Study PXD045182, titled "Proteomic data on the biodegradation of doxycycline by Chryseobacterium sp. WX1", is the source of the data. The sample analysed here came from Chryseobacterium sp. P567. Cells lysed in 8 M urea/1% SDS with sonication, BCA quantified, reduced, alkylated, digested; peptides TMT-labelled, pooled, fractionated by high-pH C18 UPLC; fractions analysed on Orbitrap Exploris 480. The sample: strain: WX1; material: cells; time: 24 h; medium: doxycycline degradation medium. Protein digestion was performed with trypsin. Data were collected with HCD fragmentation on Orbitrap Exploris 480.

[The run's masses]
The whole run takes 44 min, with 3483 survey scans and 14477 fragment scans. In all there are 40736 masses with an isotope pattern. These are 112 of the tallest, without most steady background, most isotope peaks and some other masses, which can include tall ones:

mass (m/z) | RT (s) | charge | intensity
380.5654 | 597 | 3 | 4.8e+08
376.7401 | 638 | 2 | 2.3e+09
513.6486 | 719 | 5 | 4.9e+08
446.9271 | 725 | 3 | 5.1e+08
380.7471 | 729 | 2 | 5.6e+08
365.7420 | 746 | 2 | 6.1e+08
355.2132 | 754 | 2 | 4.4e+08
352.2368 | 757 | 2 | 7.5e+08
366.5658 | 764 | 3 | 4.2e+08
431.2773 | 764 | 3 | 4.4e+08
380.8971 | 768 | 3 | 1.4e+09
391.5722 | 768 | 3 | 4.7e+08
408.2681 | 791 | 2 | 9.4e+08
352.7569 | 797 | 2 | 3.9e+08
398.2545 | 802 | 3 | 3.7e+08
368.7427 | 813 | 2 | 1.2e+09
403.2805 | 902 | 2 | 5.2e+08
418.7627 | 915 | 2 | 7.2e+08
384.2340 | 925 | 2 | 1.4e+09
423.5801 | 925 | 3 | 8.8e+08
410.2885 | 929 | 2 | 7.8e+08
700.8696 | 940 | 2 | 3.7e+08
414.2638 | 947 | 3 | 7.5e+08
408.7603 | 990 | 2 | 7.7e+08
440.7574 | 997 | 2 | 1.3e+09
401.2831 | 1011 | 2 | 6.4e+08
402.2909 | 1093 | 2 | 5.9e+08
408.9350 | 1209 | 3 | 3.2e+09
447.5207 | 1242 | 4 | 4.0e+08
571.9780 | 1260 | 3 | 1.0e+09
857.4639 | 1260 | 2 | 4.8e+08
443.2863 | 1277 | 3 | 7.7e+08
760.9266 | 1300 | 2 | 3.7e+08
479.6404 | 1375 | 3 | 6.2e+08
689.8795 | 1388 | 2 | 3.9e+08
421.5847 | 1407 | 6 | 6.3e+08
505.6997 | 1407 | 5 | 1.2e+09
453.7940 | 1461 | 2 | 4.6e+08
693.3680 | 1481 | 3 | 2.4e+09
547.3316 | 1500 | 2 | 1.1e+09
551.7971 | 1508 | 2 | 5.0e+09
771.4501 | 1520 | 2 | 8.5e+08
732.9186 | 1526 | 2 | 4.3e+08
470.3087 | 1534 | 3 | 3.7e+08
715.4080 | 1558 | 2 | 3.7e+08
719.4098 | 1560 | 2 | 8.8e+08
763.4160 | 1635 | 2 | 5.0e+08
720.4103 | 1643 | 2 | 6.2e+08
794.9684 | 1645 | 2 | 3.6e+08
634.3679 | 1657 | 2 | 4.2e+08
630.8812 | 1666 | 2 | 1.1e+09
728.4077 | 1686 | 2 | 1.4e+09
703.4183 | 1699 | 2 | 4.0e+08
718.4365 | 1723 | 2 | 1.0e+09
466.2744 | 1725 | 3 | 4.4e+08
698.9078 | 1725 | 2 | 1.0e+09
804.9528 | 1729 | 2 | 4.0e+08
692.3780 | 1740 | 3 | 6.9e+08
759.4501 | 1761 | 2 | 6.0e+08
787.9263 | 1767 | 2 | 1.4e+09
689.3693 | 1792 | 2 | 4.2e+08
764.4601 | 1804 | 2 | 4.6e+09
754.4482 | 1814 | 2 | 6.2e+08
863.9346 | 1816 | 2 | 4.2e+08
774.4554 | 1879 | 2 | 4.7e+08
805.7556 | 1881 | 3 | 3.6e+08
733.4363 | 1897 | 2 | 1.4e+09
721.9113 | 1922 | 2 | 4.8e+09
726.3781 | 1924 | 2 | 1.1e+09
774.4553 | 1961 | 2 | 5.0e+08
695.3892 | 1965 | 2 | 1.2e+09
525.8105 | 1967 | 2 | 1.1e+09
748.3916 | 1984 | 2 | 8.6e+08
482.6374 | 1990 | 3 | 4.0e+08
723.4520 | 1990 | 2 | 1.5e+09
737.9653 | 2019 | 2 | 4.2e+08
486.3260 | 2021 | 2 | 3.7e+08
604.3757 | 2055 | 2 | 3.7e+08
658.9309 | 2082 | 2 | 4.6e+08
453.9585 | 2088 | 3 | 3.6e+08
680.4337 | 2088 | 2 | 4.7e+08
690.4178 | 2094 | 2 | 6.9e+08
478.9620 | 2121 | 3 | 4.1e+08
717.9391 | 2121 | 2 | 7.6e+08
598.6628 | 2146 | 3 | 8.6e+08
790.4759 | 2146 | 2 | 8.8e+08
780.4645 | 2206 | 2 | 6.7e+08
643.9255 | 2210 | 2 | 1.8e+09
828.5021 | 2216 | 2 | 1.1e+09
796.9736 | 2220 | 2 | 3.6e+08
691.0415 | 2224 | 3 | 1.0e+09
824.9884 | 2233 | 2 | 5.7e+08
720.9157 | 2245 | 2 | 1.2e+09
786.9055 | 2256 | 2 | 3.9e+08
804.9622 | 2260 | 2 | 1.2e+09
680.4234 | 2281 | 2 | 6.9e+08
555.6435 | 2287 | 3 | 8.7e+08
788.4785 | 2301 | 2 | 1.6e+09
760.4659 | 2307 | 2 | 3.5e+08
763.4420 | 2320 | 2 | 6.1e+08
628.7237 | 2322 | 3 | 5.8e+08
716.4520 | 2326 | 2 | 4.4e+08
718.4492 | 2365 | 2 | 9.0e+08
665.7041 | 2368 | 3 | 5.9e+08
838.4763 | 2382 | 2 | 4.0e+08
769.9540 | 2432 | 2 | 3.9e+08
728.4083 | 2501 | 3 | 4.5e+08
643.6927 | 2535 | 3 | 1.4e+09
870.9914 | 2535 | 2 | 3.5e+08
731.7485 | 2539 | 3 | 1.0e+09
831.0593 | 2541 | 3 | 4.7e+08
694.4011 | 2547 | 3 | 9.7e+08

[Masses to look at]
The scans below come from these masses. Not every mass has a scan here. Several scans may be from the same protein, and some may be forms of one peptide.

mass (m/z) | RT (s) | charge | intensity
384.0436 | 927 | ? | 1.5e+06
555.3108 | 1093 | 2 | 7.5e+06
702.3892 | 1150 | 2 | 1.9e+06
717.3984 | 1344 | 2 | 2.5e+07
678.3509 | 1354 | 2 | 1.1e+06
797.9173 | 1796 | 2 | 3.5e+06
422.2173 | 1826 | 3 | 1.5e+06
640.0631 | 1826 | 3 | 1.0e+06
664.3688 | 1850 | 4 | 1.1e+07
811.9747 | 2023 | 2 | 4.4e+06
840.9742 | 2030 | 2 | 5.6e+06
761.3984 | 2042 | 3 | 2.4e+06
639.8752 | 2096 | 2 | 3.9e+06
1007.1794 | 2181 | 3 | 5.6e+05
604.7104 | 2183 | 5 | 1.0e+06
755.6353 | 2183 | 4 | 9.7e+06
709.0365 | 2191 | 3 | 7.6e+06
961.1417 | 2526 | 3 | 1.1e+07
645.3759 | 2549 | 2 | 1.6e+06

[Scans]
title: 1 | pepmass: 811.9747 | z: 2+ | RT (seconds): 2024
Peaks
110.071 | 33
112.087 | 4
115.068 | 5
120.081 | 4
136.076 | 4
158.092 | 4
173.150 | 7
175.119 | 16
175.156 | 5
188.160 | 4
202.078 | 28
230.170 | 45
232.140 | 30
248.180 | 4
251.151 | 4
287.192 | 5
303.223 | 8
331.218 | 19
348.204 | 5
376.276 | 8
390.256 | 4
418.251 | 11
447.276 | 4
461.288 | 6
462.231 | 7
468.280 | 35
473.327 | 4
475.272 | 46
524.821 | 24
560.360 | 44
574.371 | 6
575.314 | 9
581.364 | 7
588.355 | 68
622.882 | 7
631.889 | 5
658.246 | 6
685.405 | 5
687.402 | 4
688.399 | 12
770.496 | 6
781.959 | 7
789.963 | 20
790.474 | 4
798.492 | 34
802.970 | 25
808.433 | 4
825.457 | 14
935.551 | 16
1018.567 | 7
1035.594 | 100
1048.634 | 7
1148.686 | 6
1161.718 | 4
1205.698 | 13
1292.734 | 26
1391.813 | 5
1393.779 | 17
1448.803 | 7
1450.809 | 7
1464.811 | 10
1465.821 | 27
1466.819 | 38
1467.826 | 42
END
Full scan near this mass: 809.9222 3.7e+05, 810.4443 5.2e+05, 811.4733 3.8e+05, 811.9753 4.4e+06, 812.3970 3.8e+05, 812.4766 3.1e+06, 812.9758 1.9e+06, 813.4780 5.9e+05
Interpreted peaks: 175.119 (y1), 232.140 (y2), 462.231 (y4), 575.314 (y5), 688.399 (y6), 825.457 (y7), 1035.594 (y9), 1148.686 (y10), 1205.698 (y11), 1292.734 (y12), 331.218 (b1), 418.251 (b2), 475.272 (b3), 588.355 (b4), 685.405 (b5), 798.492 (b6), 935.551 (b7), 468.280 (b7++), 1048.634 (b8), 524.821 (b8++), 1161.718 (b9), 581.364 (b9++), 631.889 (b10++), 1391.813 (b11), 158.092 (y1-NH3), 808.433 (y7-NH3), 1018.567 (y9-NH3), 622.882 (b10-H2O++), 687.402 (b11-H2O++), 303.223 (a1), 390.256 (a2), 447.276 (a3), 560.360 (a4), 770.496 (a6), 802.970 (precursor-H2O++), 251.151 (int IH), 348.204 (int PIH), 461.288 (int IPIH), 574.371 (int PIHLL), 110.071 (imm(H)), 112.087 (imm(R-NH3)), 230.170 (whole tag)
Top hit: [TMT6plex]-TSGIPIHLLTEGR (very strong)

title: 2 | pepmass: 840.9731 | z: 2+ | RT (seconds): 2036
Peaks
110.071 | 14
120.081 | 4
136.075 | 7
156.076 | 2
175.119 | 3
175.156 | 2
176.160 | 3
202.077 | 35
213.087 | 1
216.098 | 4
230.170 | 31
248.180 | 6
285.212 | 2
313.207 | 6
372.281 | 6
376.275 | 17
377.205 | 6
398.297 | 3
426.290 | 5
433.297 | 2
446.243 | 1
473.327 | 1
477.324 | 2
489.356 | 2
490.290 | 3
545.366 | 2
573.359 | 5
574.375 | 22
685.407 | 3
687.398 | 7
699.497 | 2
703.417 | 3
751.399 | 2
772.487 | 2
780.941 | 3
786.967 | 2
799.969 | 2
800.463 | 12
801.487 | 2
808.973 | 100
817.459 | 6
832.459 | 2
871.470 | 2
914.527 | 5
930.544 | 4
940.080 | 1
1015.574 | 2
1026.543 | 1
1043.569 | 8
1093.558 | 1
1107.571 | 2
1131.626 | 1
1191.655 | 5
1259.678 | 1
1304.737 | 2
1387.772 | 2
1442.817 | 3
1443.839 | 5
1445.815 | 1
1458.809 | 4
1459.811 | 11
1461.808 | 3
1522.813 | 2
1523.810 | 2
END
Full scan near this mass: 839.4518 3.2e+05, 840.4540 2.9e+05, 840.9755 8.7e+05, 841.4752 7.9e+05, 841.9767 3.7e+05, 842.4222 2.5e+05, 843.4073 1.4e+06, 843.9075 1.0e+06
Interpreted peaks: 376.275 (y1), 477.324 (y2), 574.375 (y3), 703.417 (y4), 817.459 (y5), 930.544 (y6), 1191.655 (y8), 1304.737 (y9), 377.205 (b1), 490.290 (b2), 751.399 (b4), 1107.571 (b7), 685.407 (y4-H2O), 426.290 (b2-CH4SO), 573.359 (b3-CH4SO), 687.398 (b4-CH4SO), 914.527 (b6-CH4SO), 1043.569 (b7-CH4SO), 808.973 (precursor-CH4SO++), 832.459 (precursor-NH3++), 120.081 (imm(F)), 230.170 (whole tag)
Top hit: [TMT6plex]-M[Oxidation]IFNLNEPTK[TMT6plex] (weak); else [TMT6plex]-M[Oxidation]LFNLNEPTK[TMT6plex] (very weak)

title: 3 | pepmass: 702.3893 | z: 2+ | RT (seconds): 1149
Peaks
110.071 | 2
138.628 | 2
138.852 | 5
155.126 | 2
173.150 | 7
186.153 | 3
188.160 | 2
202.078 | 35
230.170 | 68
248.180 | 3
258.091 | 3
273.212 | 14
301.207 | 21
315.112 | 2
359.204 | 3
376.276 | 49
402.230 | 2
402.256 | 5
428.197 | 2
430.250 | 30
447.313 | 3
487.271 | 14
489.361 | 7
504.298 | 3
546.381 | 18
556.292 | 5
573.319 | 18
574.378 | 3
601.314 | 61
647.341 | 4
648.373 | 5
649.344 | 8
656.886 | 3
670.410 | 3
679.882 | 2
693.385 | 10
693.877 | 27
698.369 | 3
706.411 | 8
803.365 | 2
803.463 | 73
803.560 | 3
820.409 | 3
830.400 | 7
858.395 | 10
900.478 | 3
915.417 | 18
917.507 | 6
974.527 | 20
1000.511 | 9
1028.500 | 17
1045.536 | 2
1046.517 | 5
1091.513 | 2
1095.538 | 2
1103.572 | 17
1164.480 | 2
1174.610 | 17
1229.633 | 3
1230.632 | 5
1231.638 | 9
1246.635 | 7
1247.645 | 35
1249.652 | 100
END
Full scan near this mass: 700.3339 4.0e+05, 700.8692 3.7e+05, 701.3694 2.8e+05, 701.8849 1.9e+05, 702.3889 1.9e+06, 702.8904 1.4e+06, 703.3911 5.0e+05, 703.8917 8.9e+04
Interpreted peaks: 376.276 (y1), 489.361 (y2), 546.381 (y3), 706.411 (y4), 803.463 (y5), 917.507 (y6), 974.527 (y7), 1103.572 (y8), 301.207 (b1), 430.250 (b2), 487.271 (b3), 601.314 (b4), 698.369 (b5), 858.395 (b6), 915.417 (b7), 1028.500 (b8), 900.478 (y6-NH3), 273.212 (a1), 402.256 (a2), 573.319 (a4), 830.400 (a6), 1000.511 (a8), 693.385 (precursor-H2O++), 693.877 (precursor-NH3++), 258.091 (int PC[Carbamidomethyl]), 315.112 (int PC[Carbamidomethyl]G), 428.197 (int PC[Carbamidomethyl]GI), 230.170 (whole tag)
Top hit: [TMT6plex]-AEGNPC[Carbamidomethyl]GIK[TMT6plex] (very strong)

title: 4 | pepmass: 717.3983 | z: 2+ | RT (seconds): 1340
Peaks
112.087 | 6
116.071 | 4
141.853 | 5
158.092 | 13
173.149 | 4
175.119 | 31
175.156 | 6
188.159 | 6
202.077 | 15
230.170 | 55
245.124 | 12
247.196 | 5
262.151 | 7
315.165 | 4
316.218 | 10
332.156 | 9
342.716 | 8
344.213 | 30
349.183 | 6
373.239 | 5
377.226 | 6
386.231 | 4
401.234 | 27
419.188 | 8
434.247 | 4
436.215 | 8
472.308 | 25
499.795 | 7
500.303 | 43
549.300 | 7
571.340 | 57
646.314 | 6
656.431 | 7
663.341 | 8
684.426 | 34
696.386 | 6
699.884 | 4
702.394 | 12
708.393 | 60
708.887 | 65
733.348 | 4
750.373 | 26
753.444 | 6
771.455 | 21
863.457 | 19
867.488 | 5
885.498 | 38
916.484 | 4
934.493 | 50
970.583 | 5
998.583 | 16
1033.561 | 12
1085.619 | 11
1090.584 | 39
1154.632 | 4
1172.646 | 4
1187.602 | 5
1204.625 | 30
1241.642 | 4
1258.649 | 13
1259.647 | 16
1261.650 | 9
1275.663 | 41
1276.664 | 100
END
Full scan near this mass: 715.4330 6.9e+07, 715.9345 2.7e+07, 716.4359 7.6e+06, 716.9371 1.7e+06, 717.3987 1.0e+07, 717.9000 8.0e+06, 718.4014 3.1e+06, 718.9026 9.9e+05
Interpreted peaks: 175.119 (y1), 262.151 (y2), 349.183 (y3), 436.215 (y4), 549.300 (y5), 663.341 (y6), 750.373 (y7), 863.457 (y8), 934.493 (y9), 1033.561 (y10), 1090.584 (y11), 344.213 (b1), 401.234 (b2), 500.303 (b3), 571.340 (b4), 684.426 (b5), 771.455 (b6), 885.498 (b7), 998.583 (b8), 1085.619 (b9), 1172.646 (b10), 158.092 (y1-NH3), 245.124 (y2-NH3), 332.156 (y3-NH3), 419.188 (y4-NH3), 646.314 (y6-NH3), 733.348 (y7-NH3), 916.484 (y9-H2O), 753.444 (b6-H2O), 867.488 (b7-H2O), 1154.632 (b10-H2O), 316.218 (a1), 373.239 (a2), 472.308 (a3), 656.431 (a5), 970.583 (a8), 708.393 (precursor-H2O++), 708.887 (precursor-NH3++), 315.165 (int ISN), 112.087 (imm(R-NH3)), 230.170 (whole tag)
Top hit: [TMT6plex]-NGVAISNLSSSR (very strong)

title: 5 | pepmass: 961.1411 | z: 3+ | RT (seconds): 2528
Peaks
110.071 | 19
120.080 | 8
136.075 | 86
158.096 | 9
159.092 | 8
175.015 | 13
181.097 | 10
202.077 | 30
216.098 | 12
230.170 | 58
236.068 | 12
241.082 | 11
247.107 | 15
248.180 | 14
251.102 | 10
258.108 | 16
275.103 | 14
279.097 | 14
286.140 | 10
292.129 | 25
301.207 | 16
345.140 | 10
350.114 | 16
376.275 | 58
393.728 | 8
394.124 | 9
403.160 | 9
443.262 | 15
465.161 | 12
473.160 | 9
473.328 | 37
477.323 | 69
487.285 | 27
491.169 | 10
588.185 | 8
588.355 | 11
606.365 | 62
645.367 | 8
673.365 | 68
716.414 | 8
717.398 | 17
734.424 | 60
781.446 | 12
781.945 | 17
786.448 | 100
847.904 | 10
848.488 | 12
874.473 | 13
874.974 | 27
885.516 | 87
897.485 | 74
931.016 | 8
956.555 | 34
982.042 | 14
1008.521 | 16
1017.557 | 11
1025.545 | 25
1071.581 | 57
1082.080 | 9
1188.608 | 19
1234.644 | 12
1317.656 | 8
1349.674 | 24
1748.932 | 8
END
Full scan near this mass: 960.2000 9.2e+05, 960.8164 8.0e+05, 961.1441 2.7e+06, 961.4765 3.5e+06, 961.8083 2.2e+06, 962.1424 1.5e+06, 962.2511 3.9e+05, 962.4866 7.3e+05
Interpreted peaks: 376.275 (y1), 477.323 (y2), 606.365 (y3), 734.424 (y4), 897.485 (y5), 1025.545 (y6), 1188.608 (y7), 1317.656 (y8), 301.207 (b1), 487.285 (b2), 673.365 (b3), 786.448 (b4), 885.516 (b5), 956.555 (b6), 1071.581 (b7), 1234.644 (b8), 1349.674 (b9), 588.355 (y3-H2O), 716.414 (y4-H2O), 717.398 (y4-NH3), 1008.521 (y6-NH3), 645.367 (a3), 216.098 (int SQ), 251.102 (int DY-CO), 258.108 (int QE), 279.097 (int DY), 286.140 (int VAD), 292.129 (int YQ), 345.140 (int SQE), 394.124 (int DYD), 465.161 (int ADYD), 136.075 (imm(Y)), 159.092 (imm(W)), 230.170 (whole tag)
Top hit: [TMT6plex]-AWWIVADYDSQEYQYQETK[TMT6plex] (very strong)

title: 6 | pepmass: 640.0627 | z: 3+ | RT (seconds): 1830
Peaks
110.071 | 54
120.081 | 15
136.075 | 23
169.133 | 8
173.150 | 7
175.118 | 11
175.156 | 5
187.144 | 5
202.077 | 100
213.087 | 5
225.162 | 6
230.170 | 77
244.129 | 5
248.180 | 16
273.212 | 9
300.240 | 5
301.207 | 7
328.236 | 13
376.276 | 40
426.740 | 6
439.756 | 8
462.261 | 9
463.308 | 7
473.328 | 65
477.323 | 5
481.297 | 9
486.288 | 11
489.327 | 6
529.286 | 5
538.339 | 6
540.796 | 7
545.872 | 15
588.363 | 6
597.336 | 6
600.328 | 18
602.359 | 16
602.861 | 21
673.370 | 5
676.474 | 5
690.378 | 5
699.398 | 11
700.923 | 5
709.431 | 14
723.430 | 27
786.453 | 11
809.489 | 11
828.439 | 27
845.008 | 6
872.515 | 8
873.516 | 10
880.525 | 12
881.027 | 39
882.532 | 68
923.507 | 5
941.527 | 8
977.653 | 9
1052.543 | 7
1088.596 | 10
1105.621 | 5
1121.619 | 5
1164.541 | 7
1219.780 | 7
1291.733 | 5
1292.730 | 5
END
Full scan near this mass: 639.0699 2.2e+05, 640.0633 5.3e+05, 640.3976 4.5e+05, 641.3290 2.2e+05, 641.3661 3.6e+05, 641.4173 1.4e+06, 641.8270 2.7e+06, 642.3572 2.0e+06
Interpreted peaks: 376.276 (y1), 473.328 (y2), 977.653 (y4), 489.327 (y4++), 545.872 (y5++), 1219.780 (y6), 809.489 (y10++), 301.207 (b1), 486.288 (b3), 600.328 (b4), 699.398 (b5), 828.439 (b6), 941.527 (b7), 1088.596 (b8), 723.430 (b9++), 923.507 (b7-H2O), 273.212 (a1), 120.081 (imm(F)), 230.170 (whole tag)
Top hit: [TMT6plex]-AGQNVEIFK[TMT6plex]PK[TMT6plex] (very strong)

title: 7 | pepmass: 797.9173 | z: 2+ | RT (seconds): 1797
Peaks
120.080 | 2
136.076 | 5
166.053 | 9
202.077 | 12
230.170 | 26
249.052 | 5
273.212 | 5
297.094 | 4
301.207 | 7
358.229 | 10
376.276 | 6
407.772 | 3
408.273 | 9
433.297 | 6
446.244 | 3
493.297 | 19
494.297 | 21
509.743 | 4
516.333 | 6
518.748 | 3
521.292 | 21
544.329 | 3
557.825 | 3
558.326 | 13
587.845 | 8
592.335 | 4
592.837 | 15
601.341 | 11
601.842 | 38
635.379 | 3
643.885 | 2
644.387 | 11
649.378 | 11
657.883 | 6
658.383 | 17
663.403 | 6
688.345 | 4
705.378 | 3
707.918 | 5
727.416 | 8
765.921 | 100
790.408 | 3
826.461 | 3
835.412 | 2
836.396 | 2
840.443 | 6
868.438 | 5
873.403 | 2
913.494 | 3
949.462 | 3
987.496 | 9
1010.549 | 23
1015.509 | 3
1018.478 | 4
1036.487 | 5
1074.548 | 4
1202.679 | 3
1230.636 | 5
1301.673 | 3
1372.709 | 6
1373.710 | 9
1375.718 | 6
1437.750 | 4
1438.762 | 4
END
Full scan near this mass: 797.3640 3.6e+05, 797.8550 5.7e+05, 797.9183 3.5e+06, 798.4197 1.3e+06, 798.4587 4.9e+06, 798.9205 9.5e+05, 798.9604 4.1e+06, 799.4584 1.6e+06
Interpreted peaks: 376.276 (y1), 433.297 (y2), 1074.548 (y7), 301.207 (b1), 358.229 (b2), 521.292 (b3), 705.378 (b5), 868.438 (b6), 1015.509 (b7), 516.333 (y3-CH4SO), 663.403 (y4-CH4SO), 826.461 (y5-CH4SO), 913.494 (y6-CH4SO), 1010.549 (y7-CH4SO), 1230.636 (y9-CH4SO), 273.212 (a1), 493.297 (a3), 840.443 (a6), 765.921 (precursor-CH4SO++), 120.080 (imm(F)), 136.076 (imm(Y)), 230.170 (whole tag)
Top hit: [TMT6plex]-AGYPSYFM[Oxidation]GK[TMT6plex] (very strong)

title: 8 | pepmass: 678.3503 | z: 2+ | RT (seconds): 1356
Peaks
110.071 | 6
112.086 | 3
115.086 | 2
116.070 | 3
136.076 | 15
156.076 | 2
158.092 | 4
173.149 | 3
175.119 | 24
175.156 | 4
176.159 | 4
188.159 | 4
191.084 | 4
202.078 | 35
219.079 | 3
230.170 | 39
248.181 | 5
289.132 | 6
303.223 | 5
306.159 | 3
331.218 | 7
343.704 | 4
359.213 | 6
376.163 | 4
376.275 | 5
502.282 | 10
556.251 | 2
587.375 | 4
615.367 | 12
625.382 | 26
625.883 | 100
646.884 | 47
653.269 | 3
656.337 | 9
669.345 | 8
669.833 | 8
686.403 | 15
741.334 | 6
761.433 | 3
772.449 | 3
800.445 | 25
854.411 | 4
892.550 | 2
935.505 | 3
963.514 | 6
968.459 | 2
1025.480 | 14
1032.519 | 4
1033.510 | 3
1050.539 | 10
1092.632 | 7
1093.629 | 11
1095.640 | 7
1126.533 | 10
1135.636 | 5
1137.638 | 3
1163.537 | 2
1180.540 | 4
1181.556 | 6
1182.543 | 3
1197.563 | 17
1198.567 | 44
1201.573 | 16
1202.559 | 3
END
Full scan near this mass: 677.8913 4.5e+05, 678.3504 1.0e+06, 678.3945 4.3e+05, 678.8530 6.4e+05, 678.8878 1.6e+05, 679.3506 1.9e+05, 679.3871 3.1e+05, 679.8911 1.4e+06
Interpreted peaks: 175.119 (y1), 306.159 (y2), 556.251 (y4), 741.334 (y6), 854.411 (y7), 968.459 (y8), 1025.480 (y9), 331.218 (b1), 502.282 (b3), 615.367 (b4), 686.403 (b5), 800.445 (b6), 963.514 (b7), 1050.539 (b8), 158.092 (y1-NH3), 289.132 (y2-NH3), 376.163 (y3-NH3), 653.269 (y5-NH3), 1032.519 (b8-H2O), 1033.510 (b8-NH3), 303.223 (a1), 772.449 (a6), 669.345 (precursor-H2O++), 669.833 (precursor-NH3++), 112.086 (imm(R-NH3)), 136.076 (imm(Y)), 230.170 (whole tag)
Top hit: [TMT6plex]-TGNLANYSMR (very strong)

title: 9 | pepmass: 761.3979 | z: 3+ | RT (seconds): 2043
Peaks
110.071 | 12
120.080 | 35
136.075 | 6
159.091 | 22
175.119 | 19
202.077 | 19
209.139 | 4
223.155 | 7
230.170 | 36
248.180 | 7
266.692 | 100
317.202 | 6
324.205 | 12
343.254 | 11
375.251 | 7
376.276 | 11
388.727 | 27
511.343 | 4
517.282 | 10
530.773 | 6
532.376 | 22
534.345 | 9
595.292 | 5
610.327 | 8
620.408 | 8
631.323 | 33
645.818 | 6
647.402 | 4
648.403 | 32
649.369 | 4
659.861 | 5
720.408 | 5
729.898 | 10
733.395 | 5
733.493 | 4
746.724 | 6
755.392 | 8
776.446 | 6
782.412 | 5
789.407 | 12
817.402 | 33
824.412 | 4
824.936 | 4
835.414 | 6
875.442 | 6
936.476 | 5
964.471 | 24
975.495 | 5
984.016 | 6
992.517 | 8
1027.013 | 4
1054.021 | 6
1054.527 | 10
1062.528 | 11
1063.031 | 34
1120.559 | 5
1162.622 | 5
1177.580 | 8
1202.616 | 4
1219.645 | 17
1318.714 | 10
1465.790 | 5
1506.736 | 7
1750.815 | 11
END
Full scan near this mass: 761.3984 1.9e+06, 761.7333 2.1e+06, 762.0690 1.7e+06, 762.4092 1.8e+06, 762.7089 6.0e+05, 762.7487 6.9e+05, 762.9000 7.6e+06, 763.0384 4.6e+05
Interpreted peaks: 175.119 (y1), 532.376 (y2), 266.692 (y2++), 647.402 (y3), 324.205 (y3++), 776.446 (y4), 388.727 (y4++), 992.517 (y6), 1162.622 (y8), 1219.645 (y9), 610.327 (y9++), 1318.714 (y10), 659.861 (y10++), 1465.790 (y11), 733.395 (y11++), 517.282 (b3), 631.323 (b4), 817.402 (b5), 964.471 (b6), 1120.559 (b8), 1177.580 (b9), 1506.736 (b12), 1750.815 (b14), 1054.527 (b15++), 975.495 (y6-NH3), 1202.616 (y9-NH3), 789.407 (a5), 936.476 (a6), 755.392 (precursor-H2O+++), 120.080 (imm(F)), 159.091 (imm(W)), 230.170 (whole tag)
Top hit: [TMT6plex]-GTENWFVGGITDEN[Deamidated]K[TMT6plex]R (very strong)

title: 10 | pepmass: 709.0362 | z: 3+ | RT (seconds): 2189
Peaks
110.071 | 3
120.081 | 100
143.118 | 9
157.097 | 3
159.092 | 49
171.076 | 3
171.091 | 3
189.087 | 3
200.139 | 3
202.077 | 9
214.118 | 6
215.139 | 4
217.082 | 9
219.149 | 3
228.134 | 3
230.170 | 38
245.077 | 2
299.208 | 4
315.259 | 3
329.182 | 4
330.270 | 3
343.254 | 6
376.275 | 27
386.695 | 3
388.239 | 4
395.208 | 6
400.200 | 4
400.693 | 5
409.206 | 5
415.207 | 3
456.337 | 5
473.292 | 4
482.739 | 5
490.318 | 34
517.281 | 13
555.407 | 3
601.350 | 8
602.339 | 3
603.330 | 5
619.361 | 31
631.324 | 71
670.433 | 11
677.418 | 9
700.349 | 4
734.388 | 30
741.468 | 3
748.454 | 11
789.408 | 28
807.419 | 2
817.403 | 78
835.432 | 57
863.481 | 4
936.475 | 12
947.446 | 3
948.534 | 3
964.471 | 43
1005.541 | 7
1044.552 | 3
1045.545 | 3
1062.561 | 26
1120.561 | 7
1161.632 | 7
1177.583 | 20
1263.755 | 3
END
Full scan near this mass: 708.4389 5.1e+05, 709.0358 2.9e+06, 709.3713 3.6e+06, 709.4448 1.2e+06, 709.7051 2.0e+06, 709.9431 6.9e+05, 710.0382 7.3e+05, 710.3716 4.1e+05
Against scan 9, this peptide measures about 157.09 Da lighter. Recurring here: scan 9's b3, b4, b5, b6, b8 and b9. Moved by the same mass: scan 9's y3 to 490.318 (y2 here), y4 to 619.361 (y3 here), y6 to 835.432 (y5 here), y8 to 1005.541 (y7 here), y9 to 1062.561 (y8 here).
Interpreted peaks: 376.275 (y1), 490.318 (y2), 619.361 (y3), 734.388 (y4), 835.432 (y5), 1005.541 (y7), 1062.561 (y8), 1161.632 (y9), 388.239 (b2), 517.281 (b3), 631.324 (b4), 817.403 (b5), 964.471 (b6), 1120.561 (b8), 1177.583 (b9), 473.292 (y2-NH3), 601.350 (y3-H2O), 602.339 (y3-NH3), 1044.552 (y8-H2O), 947.446 (b6-NH3), 603.330 (a4), 789.408 (a5), 936.475 (a6), 157.097 (int VG), 189.087 (int TD-CO), 214.118 (int VGG), 215.139 (int IT), 217.082 (int TD), 228.134 (int GGI), 245.077 (int DE), 329.182 (int GGIT), 120.081 (imm(F)), 159.092 (imm(W)), 230.170 (whole tag)
Top hit: [TMT6plex]-GTENWFVGGITDENK[TMT6plex] (very strong)

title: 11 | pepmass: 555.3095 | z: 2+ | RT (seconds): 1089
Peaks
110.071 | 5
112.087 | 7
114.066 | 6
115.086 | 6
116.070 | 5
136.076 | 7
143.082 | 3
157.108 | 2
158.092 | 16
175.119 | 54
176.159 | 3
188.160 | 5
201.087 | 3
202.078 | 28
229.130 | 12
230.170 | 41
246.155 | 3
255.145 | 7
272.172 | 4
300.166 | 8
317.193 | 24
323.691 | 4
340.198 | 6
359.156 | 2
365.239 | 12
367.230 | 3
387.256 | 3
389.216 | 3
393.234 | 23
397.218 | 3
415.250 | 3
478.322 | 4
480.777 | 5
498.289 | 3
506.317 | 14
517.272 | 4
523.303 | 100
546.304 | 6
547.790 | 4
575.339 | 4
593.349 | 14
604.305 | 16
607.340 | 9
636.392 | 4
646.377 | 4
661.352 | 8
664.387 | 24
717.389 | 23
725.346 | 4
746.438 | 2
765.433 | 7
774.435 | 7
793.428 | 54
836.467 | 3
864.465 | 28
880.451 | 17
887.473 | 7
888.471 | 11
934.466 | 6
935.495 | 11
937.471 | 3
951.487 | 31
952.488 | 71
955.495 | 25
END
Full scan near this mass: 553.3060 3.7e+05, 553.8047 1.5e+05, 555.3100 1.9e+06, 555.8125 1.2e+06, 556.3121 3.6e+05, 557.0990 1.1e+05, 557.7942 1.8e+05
Interpreted peaks: 175.119 (y1), 246.155 (y2), 317.193 (y3), 517.272 (y5), 604.305 (y6), 717.389 (y7), 393.234 (b1), 506.317 (b2), 593.349 (b3), 664.387 (b4), 793.428 (b5), 864.465 (b6), 935.495 (b7), 157.108 (y1-H2O), 158.092 (y1-NH3), 229.130 (y2-NH3), 300.166 (y3-NH3), 575.339 (b3-H2O), 646.377 (b4-H2O), 365.239 (a1), 478.322 (a2), 636.392 (a4), 765.433 (a5), 836.467 (a6), 546.304 (precursor-H2O++), 115.086 (int AA-CO), 143.082 (int AA), 201.087 (int AE), 359.156 (int SAEA), 112.087 (imm(R-NH3)), 136.076 (imm(Y)), 230.170 (whole tag)
Top hit: [TMT6plex]-YISAEAAR (very strong)

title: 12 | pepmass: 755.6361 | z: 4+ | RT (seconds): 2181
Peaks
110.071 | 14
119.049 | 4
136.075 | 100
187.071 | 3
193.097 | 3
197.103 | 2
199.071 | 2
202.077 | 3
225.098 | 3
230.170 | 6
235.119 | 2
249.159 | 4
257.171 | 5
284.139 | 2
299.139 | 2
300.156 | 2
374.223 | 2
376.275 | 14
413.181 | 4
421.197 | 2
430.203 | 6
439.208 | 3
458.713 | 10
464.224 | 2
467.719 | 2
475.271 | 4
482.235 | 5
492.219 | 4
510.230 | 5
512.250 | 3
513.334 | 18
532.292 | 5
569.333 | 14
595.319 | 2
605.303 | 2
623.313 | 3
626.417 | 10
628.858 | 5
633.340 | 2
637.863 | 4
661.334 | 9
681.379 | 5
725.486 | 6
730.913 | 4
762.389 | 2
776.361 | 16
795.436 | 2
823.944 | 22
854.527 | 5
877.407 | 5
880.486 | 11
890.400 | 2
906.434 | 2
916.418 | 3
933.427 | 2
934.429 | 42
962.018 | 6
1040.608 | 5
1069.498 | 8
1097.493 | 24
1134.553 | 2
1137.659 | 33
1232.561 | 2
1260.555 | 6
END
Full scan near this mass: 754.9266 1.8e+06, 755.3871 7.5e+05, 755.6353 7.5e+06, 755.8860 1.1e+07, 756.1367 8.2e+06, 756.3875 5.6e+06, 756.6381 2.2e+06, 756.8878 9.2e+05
Interpreted peaks: 376.275 (y1), 513.334 (y2), 257.171 (y2++), 626.417 (y3), 725.486 (y4), 854.527 (y5), 1040.608 (y6), 1137.659 (y7), 569.333 (y7++), 637.863 (y8++), 681.379 (y9++), 730.913 (y10++), 795.436 (y11++), 823.944 (y12++), 880.486 (y13++), 962.018 (y14++), 374.223 (b2), 475.271 (b3), 532.292 (b4), 661.334 (b5), 776.361 (b6), 877.407 (b7), 934.429 (b8), 1097.493 (b9), 1260.555 (b10), 628.858 (y8-H2O++), 916.418 (b8-H2O), 633.340 (a5), 906.434 (a8), 1069.498 (a9), 1232.561 (a10), 187.071 (int GE), 197.103 (int SH-CO), 225.098 (int SH), 235.119 (int HP), 284.139 (int PW), 300.156 (int LGE), 413.181 (int PWE), 421.197 (int HPW), 512.250 (int PWEV), 762.389 (int PWEVLH), 110.071 (imm(H)), 136.075 (imm(Y)), 230.170 (whole tag)
Top hit: [TMT6plex]-GSTGEDTGYYLGEVSHPWEVLHK[TMT6plex] (very strong)

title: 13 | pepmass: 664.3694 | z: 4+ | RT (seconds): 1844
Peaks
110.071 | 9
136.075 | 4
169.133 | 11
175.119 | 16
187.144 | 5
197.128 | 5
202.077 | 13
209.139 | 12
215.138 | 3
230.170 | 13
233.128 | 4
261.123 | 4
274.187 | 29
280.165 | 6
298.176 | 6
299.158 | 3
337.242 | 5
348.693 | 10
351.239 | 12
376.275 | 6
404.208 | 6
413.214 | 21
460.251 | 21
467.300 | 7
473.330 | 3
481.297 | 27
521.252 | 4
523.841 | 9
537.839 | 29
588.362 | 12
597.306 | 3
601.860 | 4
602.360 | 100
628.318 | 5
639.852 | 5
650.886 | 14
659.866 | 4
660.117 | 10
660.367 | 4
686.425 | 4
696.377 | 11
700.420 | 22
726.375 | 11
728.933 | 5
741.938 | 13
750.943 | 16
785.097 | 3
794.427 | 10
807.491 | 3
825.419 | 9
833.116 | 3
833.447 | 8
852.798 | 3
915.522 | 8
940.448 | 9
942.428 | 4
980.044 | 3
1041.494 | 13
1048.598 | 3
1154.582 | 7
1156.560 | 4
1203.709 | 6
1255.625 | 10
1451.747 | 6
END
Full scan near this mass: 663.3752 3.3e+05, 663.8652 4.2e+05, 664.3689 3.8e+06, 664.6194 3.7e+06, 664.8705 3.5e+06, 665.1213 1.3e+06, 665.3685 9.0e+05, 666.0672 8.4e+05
Interpreted peaks: 175.119 (y1), 274.187 (y2), 280.165 (y4++), 696.377 (y5), 348.693 (y5++), 825.419 (y6), 413.214 (y6++), 940.448 (y7), 1041.494 (y8), 521.252 (y8++), 1154.582 (y9), 1255.625 (y10), 628.318 (y10++), 1451.747 (y12), 726.375 (y12++), 351.239 (b3++), 481.297 (b5++), 537.839 (b6++), 1203.709 (b7), 602.360 (b7++), 650.886 (b8++), 700.420 (b9++), 750.943 (b10++), 807.491 (b11++), 915.522 (b13++), 980.044 (b14++), 794.427 (b17+++), 404.208 (y6-H2O++), 741.938 (b10-H2O++), 659.866 (precursor-H2O++++), 660.117 (precursor-NH3++++), 169.133 (int PV-CO), 187.144 (int TL-CO), 197.128 (int PV), 215.138 (int TL), 233.128 (int PY-CO), 261.123 (int PY), 298.176 (int PVT), 110.071 (imm(H)), 136.075 (imm(Y)), 230.170 (whole tag), 660.367 (precursor-NH3++++ iso1)
Top hit: [TMT6plex]-GGK[TMT6plex]PYLEPVTLTDEHREVR (moderate)

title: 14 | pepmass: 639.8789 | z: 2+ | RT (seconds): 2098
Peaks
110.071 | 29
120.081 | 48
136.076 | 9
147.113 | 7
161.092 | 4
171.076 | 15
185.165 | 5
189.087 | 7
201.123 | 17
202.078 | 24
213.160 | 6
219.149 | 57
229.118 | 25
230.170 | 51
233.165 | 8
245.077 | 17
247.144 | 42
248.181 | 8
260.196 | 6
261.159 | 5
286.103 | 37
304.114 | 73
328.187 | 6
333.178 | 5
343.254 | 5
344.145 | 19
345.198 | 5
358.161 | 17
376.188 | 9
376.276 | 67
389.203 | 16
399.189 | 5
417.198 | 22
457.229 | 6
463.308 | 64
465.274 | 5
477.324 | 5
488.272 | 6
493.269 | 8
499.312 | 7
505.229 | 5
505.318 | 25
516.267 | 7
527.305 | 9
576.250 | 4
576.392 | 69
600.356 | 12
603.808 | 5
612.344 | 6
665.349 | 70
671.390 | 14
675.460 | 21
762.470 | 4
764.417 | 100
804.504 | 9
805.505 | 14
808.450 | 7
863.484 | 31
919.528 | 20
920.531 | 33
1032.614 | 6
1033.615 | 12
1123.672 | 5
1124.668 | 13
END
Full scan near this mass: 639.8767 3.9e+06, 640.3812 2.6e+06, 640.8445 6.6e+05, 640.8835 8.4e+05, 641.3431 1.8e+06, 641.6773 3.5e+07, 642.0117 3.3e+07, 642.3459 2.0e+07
Interpreted peaks: 376.276 (y1), 463.308 (y2), 576.392 (y3), 675.460 (y4), 804.504 (y5), 919.528 (y6), 1032.614 (y7), 247.144 (b2), 219.149 (a2), 344.145 (int DEV), 358.161 (int IDE), 376.188 (int FID), 457.229 (int IDEV), 505.229 (int FIDE), 120.081 (imm(F)), 230.170 (whole tag)
Top hit: VFIDEVLSK[TMT6plex] (very strong)

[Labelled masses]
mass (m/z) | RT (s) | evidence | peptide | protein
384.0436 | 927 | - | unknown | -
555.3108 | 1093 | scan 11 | [TMT6plex]-YISAEAAR | Glycoside hydrolase family 97 protein (A0A411DLZ4)
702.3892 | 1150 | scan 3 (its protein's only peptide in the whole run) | [TMT6plex]-AEGNPC[Carbamidomethyl]GIK[TMT6plex] | dapA (rests on one peptide)
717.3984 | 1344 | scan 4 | [TMT6plex]-NGVAISNLSSSR | glmM
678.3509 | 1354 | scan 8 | [TMT6plex]-TGNLANYSMR | tdk
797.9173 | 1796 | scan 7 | [TMT6plex]-AGYPSYFM[Oxidation]GK[TMT6plex] | glmM
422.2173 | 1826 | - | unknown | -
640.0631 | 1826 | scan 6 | [TMT6plex]-AGQNVEIFK[TMT6plex]PK[TMT6plex] | tdk
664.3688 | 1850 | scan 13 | [TMT6plex]-GGK[TMT6plex]PYLEPVTLTDEHREVR (uncertain) | -
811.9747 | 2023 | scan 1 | [TMT6plex]-TSGIPIHLLTEGR | 3-hydroxyacyl-CoA dehydrogenase/enoyl-CoA hydratase family protein (A0A411DTQ5)
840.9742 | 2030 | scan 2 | [TMT6plex]-M[Oxidation]IFNLNEPTK[TMT6plex] (I or L uncertain) | Glycoside hydrolase family 97 protein (A0A411DLZ4)
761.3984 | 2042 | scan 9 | [TMT6plex]-GTENWFVGGITDEN[Deamidated]K[TMT6plex]R | Glycoside hydrolase family 97 protein (A0A411DLZ4)
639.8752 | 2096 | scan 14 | VFIDEVLSK[TMT6plex] | tdk
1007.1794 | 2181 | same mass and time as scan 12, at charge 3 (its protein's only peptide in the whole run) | [TMT6plex]-GSTGEDTGYYLGEVSHPWEVLHK[TMT6plex] | Type 1 glutamine amidotransferase domain-containing protein (A0A411DU44) (rests on one peptide)
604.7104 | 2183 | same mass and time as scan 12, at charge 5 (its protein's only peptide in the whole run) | [TMT6plex]-GSTGEDTGYYLGEVSHPWEVLHK[TMT6plex] | Type 1 glutamine amidotransferase domain-containing protein (A0A411DU44) (rests on one peptide)
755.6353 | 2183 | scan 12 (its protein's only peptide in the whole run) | [TMT6plex]-GSTGEDTGYYLGEVSHPWEVLHK[TMT6plex] | Type 1 glutamine amidotransferase domain-containing protein (A0A411DU44) (rests on one peptide)
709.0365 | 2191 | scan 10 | [TMT6plex]-GTENWFVGGITDENK[TMT6plex] | Glycoside hydrolase family 97 protein (A0A411DLZ4)
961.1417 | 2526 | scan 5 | [TMT6plex]-AWWIVADYDSQEYQYQETK[TMT6plex] | a variant or close relative of Glycoside hydrolase family 97 protein (A0A411DLZ4)
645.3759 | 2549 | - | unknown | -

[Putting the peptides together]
- Scans 2, 5, 9, 10 and 11: 5 peptides of Glycoside hydrolase family 97 protein (EU348_09380, A0A411DLZ4, Chryseobacterium indologenes) or of its close relatives.
- Scans 4 and 7: 2 peptides of Phosphoglucosamine mutase (glmM, A0AAJ1R2K2, Chryseobacterium gambrini). These scans cover residues 284-295 and 371-380 of its 460 residues.
- Scans 6, 8 and 14: 3 peptides of Thymidine kinase (tdk, A0AAD1DW02, Chryseobacterium indologenes). These scans cover residues 41-51, 153-162 and 185-193 of its 195 residues.